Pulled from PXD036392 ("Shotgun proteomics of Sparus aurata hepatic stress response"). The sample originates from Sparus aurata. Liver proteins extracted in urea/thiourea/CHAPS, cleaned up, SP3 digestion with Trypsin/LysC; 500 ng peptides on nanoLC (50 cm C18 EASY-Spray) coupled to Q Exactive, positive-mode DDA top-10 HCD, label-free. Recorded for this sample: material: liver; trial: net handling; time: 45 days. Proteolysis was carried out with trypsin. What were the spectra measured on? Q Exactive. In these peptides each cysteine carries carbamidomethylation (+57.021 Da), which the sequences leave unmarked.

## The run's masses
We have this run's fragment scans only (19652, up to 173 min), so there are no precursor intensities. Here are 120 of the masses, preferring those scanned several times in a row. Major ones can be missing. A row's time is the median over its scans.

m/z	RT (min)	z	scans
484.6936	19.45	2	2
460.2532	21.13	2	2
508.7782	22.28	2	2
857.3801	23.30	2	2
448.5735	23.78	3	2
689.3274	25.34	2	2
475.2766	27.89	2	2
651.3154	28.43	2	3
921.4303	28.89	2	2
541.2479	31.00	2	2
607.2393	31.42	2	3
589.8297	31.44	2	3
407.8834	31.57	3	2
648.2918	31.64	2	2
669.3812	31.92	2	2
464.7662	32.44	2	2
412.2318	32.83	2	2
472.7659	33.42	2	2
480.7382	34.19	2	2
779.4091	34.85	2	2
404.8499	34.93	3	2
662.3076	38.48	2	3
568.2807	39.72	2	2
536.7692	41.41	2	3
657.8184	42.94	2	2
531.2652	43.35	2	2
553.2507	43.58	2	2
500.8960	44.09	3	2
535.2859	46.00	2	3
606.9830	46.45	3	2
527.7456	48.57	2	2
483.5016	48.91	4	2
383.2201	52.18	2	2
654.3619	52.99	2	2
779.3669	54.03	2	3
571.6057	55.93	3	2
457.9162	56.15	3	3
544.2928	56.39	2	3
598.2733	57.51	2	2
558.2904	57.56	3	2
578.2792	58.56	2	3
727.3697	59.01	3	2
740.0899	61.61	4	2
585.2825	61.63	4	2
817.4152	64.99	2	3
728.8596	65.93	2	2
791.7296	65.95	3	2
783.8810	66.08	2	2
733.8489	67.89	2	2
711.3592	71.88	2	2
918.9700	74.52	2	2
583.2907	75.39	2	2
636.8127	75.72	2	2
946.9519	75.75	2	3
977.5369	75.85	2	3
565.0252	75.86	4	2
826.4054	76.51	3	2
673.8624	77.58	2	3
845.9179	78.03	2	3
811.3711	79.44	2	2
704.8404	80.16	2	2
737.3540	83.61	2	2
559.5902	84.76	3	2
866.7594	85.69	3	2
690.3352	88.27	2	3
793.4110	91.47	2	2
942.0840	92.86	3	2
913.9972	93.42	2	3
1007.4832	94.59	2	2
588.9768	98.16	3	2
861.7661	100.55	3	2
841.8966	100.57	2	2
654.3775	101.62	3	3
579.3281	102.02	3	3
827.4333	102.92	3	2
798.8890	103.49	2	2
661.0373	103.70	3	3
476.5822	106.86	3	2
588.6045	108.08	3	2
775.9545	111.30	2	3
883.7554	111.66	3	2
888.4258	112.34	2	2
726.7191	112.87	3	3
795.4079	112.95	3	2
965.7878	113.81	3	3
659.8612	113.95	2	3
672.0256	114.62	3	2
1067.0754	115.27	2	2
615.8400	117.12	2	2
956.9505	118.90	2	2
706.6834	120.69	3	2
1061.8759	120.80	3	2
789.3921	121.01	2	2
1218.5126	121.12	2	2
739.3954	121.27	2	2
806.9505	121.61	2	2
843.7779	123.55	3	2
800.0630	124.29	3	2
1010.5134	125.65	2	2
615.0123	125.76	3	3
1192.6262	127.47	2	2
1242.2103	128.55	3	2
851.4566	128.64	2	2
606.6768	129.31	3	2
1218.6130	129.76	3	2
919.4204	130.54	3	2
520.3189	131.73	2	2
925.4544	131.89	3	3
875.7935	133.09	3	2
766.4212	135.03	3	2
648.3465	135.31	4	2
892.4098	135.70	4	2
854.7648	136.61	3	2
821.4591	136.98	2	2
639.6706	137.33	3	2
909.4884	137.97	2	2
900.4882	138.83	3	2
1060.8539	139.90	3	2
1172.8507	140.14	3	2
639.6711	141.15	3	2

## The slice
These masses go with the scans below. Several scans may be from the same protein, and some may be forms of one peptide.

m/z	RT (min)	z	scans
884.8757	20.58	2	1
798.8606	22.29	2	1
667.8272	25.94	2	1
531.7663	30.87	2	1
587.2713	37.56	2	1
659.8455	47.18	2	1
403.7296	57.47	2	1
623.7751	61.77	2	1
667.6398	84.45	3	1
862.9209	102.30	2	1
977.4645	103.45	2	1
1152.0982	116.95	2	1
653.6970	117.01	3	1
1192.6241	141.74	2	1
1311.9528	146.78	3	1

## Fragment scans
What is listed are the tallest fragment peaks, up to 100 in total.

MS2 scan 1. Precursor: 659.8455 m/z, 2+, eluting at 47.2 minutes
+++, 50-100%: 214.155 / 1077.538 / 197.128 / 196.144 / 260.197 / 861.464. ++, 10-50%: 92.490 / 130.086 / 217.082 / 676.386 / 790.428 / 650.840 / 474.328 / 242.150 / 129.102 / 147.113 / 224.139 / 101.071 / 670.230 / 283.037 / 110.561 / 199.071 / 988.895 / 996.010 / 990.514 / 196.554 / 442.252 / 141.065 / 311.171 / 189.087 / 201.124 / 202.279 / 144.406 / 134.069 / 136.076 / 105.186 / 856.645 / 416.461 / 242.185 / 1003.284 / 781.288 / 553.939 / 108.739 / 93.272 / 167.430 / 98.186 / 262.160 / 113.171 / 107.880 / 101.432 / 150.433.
Rank 1: QLSEANSDTILK
Confidence: very strong
From: ATP synthase F(0) complex subunit e, mitochondrial (ATP5I, A0A2D1CM79)
Annotated peaks:
101.071,a1+
129.102,y1-H2O+
130.086,y1-NH3+
147.113,y1+
189.087,int SE-CO
199.071,int SE-H2O
201.124,int LS
214.155,a2+
217.082,int SE
224.139,b2-H2O+
242.150,b2+
242.185,y2-H2O+
260.197,y2+
311.171,b3-H2O+
474.328,y4+
650.840,parent-H2O++
676.386,y6+
790.428,y7+
861.464,y8+
990.514,y9+
1077.538,y10+

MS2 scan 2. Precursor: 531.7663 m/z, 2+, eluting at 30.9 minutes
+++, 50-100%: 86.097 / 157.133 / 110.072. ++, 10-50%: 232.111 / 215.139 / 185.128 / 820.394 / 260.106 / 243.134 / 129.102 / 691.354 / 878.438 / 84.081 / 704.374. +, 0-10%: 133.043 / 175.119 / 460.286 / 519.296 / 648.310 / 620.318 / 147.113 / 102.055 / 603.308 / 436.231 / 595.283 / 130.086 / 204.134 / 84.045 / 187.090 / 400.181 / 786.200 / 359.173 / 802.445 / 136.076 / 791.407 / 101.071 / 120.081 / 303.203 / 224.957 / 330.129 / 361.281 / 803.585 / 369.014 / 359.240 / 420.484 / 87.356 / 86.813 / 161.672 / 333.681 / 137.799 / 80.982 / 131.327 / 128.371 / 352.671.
Rank 1: LEEACTLAR
Confidence: very strong
From: Bis(5'-nucleosyl)-tetraphosphatase [asymmetrical] (NUDT2, A0A671U270)
Annotated peaks:
84.045,immonium E-H2O
86.097,immonium L/I
102.055,immonium E
133.043,immonium C(cam)
175.119,y1+
215.139,a2+
243.134,b2+
330.129,int EEA
359.240,y3+
460.286,y4+
620.318,y5+
691.354,y6+
820.394,y7+
Further peaks fit a co-eluting peptide: ALSSGQCVLK, 2+, precursor 531.78. Ions: y1+ 147.113, b2+ 185.128, y4+ 519.296, y6+ 704.374, y7+ 791.407, y8+ 878.438

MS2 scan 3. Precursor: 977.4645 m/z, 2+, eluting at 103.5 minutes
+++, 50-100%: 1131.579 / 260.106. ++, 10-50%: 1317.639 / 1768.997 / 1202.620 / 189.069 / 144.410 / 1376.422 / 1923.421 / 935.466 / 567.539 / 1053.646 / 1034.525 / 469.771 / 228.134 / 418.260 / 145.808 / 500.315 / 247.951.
Rank 1: MGAVFMDAPVSGGVGAASMAK
Confidence: strong
From: 3-hydroxyisobutyrate dehydrogenase (hibadha, A0A671Y5D6)
Annotated peaks:
189.069,b2+
228.134,int GAV
260.106,b3+
935.466,y11+
1034.525,y12+
1131.579,y13+
1202.620,y14+
1317.639,y15+

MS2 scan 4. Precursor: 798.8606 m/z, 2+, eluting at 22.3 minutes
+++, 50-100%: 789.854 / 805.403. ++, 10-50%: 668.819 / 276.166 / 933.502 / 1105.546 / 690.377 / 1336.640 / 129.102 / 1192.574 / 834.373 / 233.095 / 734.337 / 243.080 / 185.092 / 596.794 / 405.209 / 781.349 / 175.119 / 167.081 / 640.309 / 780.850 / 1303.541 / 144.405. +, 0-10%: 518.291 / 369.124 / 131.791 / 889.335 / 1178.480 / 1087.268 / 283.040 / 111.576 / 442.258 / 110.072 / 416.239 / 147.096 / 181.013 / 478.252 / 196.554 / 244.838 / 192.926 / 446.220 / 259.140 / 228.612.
Rank 1: EMGSSGDKDTALETR
Confidence: very strong
From: Bifunctional purine biosynthesis protein ATIC (ATIC, A0A671WYC6)
Annotated peaks:
175.119,y1+
233.095,a2+
243.080,b2-H2O+
259.140,y2-NH3+
276.166,y2+
405.209,y3+
518.291,y4+
596.794,y11++
640.309,y12++
668.819,y13++
690.377,y6+
734.337,y14++
789.854,parent-H2O++
805.403,y7+
889.335,b9-H2O+
933.502,y8+
1105.546,y10+
1192.574,y11+
1303.541,b13-H2O+
1336.640,y13+

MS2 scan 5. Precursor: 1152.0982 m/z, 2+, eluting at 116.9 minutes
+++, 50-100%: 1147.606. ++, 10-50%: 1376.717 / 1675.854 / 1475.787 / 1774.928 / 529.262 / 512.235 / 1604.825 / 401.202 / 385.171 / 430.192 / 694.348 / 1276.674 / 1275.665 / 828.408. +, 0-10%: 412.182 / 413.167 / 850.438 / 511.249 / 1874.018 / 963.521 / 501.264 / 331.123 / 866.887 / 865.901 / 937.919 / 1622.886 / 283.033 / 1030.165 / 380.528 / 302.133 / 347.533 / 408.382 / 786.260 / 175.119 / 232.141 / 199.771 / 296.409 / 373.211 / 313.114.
Rank 1: QSDVVVAEVTQPSLGVGYELGR
Confidence: very strong
From: 2'-deoxynucleoside 5'-phosphate N-hydrolase 1 (DNPH1, A0A671Y4A6)
Annotated peaks:
175.119,y1+
232.141,y2+
302.133,int SDV
313.114,b3-H2O+
331.123,b3+
401.202,int SDVV
412.182,b4-H2O+
413.167,b4-NH3+
430.192,b4+
501.264,a5+
511.249,b5-H2O+
512.235,b5-NH3+
529.262,b5+
694.348,y6+
828.408,b8+
850.438,y8+
963.521,y9+
1147.606,y11+
1275.665,y12+
1276.674,y12+ iso1
1376.717,y13+
1475.787,y14+
1604.825,y15+
1675.854,y16+
1774.928,y17+
1874.018,y18+

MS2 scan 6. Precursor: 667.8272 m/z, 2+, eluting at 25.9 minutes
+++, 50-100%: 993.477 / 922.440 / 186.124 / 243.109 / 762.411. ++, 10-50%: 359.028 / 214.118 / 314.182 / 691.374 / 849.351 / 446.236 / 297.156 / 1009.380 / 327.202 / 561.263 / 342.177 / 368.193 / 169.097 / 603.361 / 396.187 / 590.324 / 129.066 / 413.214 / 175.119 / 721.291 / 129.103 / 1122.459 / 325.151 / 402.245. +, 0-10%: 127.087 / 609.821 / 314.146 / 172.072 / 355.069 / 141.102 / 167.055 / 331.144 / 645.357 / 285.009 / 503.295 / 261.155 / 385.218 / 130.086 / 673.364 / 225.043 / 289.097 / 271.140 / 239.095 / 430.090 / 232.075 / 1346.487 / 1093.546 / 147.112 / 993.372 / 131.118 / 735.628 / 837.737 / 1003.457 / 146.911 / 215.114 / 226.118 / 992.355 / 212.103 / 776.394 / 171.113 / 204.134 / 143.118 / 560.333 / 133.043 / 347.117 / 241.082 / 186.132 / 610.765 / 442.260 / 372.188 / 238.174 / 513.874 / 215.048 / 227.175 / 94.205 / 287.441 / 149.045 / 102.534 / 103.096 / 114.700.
Rank 1: AGNVACATSTGGIR
Confidence: very strong
From: Isoaspartyl peptidase/L-asparaginase (si:dkey-103j14.5, A0A671WST8)
Annotated peaks:
129.066,b2+
133.043,immonium C(cam)
175.119,y1+
215.114,a3+
243.109,b3+
271.140,int GNV
314.182,a4+
325.151,b4-NH3+
331.144,int VAC
342.177,b4+
385.218,y4-NH3+
396.187,b5-NH3+
402.245,y4+
413.214,b5+
503.295,y5+
590.324,y6+
673.364,y7-H2O+
691.374,y7+
762.411,y8+
922.440,y9+
993.477,y10+

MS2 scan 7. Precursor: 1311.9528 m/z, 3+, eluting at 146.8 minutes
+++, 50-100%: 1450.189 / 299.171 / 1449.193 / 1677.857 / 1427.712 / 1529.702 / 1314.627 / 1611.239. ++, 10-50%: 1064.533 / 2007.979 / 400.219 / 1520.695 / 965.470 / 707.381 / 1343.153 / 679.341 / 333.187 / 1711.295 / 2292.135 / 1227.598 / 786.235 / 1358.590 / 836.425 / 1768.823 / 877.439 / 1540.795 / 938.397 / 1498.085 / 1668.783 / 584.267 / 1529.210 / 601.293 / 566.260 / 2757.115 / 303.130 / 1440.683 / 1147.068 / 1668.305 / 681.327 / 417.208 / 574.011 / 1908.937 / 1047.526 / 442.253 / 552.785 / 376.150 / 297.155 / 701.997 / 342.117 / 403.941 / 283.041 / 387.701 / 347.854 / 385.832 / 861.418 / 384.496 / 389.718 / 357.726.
Rank 1: NALTNSLYCPDYMVGNITNDHLLSYVEENFITGR
Confidence: very strong
From: Ubiquinol-cytochrome c reductase core protein 2a (LOC115576375, A0A671XZB4)
Annotated peaks:
299.171,b3+
303.130,int TNS
333.187,y3+
376.150,int PDY
400.219,b4+
584.267,b6-NH3+
601.293,b6+
707.381,y6+
836.425,y7+
877.439,b8+
965.470,y8+
1064.533,y9+
1227.598,y10+
1314.627,y11+
1343.153,y23++
1427.712,y12+
1440.683,y25-NH3++
1449.193,y25++
1520.695,y26-NH3++
1529.210,y26++
1529.702,y26++ iso1
1540.795,y13+
1677.857,y14+
2007.979,y17+
2292.135,y20+

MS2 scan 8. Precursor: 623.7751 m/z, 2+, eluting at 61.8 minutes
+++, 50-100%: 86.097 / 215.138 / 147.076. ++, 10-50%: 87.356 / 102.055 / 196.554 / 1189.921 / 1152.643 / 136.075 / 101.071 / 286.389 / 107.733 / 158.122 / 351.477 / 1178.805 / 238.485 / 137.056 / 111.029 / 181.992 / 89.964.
Rank 1: unidentified

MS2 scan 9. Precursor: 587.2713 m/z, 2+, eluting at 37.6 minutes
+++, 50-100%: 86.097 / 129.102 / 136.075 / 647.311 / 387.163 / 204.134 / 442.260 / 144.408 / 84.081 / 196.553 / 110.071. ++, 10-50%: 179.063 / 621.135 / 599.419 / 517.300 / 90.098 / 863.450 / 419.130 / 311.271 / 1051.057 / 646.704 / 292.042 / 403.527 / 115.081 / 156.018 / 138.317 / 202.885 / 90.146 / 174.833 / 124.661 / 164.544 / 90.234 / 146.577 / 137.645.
Rank 1: RDDIFYCGK
Confidence: strong
From: NADP-dependent oxidoreductase domain-containing protein (LOC115587196, A0A671YX22)
Annotated peaks:
84.081,immonium K-NH3
86.097,immonium L/I
129.102,y1-H2O+
136.075,immonium Y
204.134,y2+
387.163,b3+
647.311,b5+

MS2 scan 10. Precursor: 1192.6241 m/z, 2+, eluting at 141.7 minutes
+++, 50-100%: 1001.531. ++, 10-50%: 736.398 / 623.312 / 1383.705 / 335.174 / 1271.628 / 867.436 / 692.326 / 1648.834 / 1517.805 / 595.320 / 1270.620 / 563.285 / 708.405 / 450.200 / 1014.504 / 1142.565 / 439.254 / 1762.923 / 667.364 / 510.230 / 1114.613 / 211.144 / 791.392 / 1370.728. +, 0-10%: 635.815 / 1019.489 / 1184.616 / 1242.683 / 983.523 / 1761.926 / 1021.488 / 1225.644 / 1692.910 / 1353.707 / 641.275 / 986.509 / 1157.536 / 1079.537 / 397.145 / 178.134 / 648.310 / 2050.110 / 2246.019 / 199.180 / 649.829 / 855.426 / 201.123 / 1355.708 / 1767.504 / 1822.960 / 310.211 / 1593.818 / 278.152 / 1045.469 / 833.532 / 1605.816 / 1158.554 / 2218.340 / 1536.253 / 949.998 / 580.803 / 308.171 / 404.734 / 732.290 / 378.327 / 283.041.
Rank 1: LLSDGHLMFQQIPLVEIDGMK
Confidence: very strong
From: Glutathione S-transferase (LOC115596412, A0A671YM61)
Annotated peaks:
199.180,a2+
201.123,int LS
211.144,int IP
278.152,y2+
308.171,int GHL
310.211,int PLV
335.174,y3+
397.145,int SDGH
439.254,int PLVE
450.200,y4+
563.285,y5+
595.320,a6+
623.312,b6+
635.815,b11++
667.364,int PLVEID
692.326,y6+
708.405,a7+
736.398,b7+
791.392,y7+
867.436,b8+
949.998,y16++
983.523,y9-H2O+
986.509,a9+
1001.531,y9+
1014.504,b9+
1079.537,y19++
1114.613,y10+
1142.565,b10+
1225.644,y11-NH3+
1242.683,y11+
1270.620,b11+
1271.628,b11+ iso1
1353.707,y12-NH3+
1355.708,a12+
1370.728,y12+
1383.705,b12+
1517.805,y13+
1648.834,y14+
1692.910,b15+
1761.926,y15+
1762.923,y15+ iso1

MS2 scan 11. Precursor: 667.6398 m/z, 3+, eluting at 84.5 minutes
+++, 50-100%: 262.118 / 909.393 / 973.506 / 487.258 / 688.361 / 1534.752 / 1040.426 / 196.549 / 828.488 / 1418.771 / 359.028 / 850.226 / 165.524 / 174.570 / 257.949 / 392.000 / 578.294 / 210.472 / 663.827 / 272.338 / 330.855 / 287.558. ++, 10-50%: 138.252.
Rank 1: THPELTDDMLCAGDLAGGK
Confidence: weak
From: Tryptase-like (LOC115574953, A0A671U7T3), if the peptide is right
Annotated peaks:
578.294,b5+
688.361,y8+
909.393,b8+
1040.426,b9+

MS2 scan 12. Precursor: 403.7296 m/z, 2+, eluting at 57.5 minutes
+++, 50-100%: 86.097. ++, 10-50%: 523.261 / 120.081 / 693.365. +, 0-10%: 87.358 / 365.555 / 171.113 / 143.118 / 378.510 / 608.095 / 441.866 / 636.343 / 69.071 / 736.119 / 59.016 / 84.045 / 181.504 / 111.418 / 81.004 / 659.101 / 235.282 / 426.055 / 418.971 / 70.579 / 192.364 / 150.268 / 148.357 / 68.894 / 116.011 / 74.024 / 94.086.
Rank 1: IGLFNSR
Confidence: strong
From: Glycogen [starch] synthase (GYS2, A0A671V7A9)
Annotated peaks:
86.097,immonium L/I
120.081,immonium F
143.118,a2+
171.113,b2+
523.261,y4+
636.343,y5+
693.365,y6+

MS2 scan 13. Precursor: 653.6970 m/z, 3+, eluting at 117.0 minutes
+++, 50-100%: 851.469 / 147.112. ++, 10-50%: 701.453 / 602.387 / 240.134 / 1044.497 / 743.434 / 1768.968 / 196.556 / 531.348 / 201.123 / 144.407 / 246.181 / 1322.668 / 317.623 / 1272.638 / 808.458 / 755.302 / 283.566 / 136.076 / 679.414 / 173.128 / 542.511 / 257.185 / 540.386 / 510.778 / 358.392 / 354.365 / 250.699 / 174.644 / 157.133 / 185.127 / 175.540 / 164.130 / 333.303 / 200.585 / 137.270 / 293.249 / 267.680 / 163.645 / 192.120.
Rank 1: GSLSEEAVRDLTVATIAVK
Confidence: strong
From: Bifunctional purine biosynthesis protein ATIC (ATIC, A0A671WYC6)
Annotated peaks:
147.112,y1+
240.134,b3-H2O+
246.181,y2+
531.348,y5+
602.387,y6+
701.453,y7+
743.434,y14++
851.469,y16++
1044.497,b10+

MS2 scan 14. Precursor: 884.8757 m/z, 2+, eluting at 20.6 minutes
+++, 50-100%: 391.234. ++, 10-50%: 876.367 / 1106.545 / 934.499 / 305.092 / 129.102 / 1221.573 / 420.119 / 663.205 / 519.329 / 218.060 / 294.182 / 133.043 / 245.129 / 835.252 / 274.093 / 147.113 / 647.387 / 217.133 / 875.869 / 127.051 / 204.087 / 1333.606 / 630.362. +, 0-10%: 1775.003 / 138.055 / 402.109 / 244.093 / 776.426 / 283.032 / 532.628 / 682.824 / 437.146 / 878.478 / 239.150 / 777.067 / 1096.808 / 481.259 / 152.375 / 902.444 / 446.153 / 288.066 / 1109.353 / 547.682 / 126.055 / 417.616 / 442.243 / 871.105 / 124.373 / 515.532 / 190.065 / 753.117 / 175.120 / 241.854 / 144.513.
Rank 1: CGSDQDGDGTEQKPFK
Confidence: very strong
From: Asparagine--tRNA ligase, cytoplasmic (NARS1, A0A671V3Q9)
Annotated peaks:
129.102,y1-H2O+
133.043,a1+
147.113,y1+
190.065,a2+
217.133,int PF-CO
218.060,b2+
244.093,int DQ
245.129,int PF
294.182,y2+
305.092,b3+
391.234,y3+
402.109,b4-H2O+
420.119,b4+
446.153,int SDQD
519.329,y4+
630.362,y5-NH3+
647.387,y5+
663.205,b6+
776.426,y6+
835.252,b8+
875.869,parent-H2O++
876.367,parent-NH3++
934.499,y8+
1106.545,y10+
1221.573,y11+

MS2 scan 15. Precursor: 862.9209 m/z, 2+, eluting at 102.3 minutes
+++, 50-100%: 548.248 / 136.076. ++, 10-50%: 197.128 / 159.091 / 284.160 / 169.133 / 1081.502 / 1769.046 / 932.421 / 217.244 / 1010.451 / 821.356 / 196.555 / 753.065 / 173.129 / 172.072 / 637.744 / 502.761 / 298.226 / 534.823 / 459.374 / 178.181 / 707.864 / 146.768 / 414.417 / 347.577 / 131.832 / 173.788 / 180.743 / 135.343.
Rank 1: NGYPVIATDVFPGSCK
Confidence: strong
From: 3-hydroxyisobutyrate dehydrogenase (hibadha, A0A671Y5D6)
Annotated peaks:
136.076,immonium Y
172.072,b2+
548.248,y5+
1010.451,y9+
1081.502,y10+

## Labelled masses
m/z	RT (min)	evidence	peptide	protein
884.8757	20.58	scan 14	CGSDQDGDGTEQKPFK	NARS1
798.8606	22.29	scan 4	EMGSSGDKDTALETR	ATIC
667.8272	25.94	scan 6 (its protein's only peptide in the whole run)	AGNVACATSTGGIR	si:dkey-103j14.5 (rests on one peptide)
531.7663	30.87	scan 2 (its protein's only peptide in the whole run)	LEEACTLAR	NUDT2 (rests on one peptide)
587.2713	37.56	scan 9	RDDIFYCGK	NADP-dependent oxidoreductase domain-containing protein (A0A671YX22)
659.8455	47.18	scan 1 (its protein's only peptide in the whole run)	QLSEANSDTILK	ATP5I (rests on one peptide)
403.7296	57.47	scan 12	IGLFNSR	GYS2
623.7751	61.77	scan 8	not assigned	-
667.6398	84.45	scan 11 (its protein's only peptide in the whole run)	THPELTDDMLCAGDLAGGK (uncertain)	Tryptase-like (A0A671U7T3), if the peptide is right (rests on one peptide)
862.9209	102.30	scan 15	NGYPVIATDVFPGSCK	hibadha
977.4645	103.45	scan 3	MGAVFMDAPVSGGVGAASMAK	hibadha
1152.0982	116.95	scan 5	QSDVVVAEVTQPSLGVGYELGR	DNPH1
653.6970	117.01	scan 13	GSLSEEAVRDLTVATIAVK	ATIC
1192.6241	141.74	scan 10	LLSDGHLMFQQIPLVEIDGMK	Glutathione S-transferase (A0A671YM61)
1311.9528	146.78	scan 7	NALTNSLYCPDYMVGNITNDHLLSYVEENFITGR	Ubiquinol-cytochrome c reductase core protein 2a (A0A671XZB4)

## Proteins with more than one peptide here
- Scans 3 and 15: 2 peptides of 3-hydroxyisobutyrate dehydrogenase (hibadha, A0A671Y5D6). These scans cover residues 54-69 and 143-163 of its 329 residues.
- Scans 4 and 13: 2 peptides of Bifunctional purine biosynthesis protein ATIC (ATIC, A0A671WYC6). These scans cover residues 157-171 and 407-425 of its 591 residues.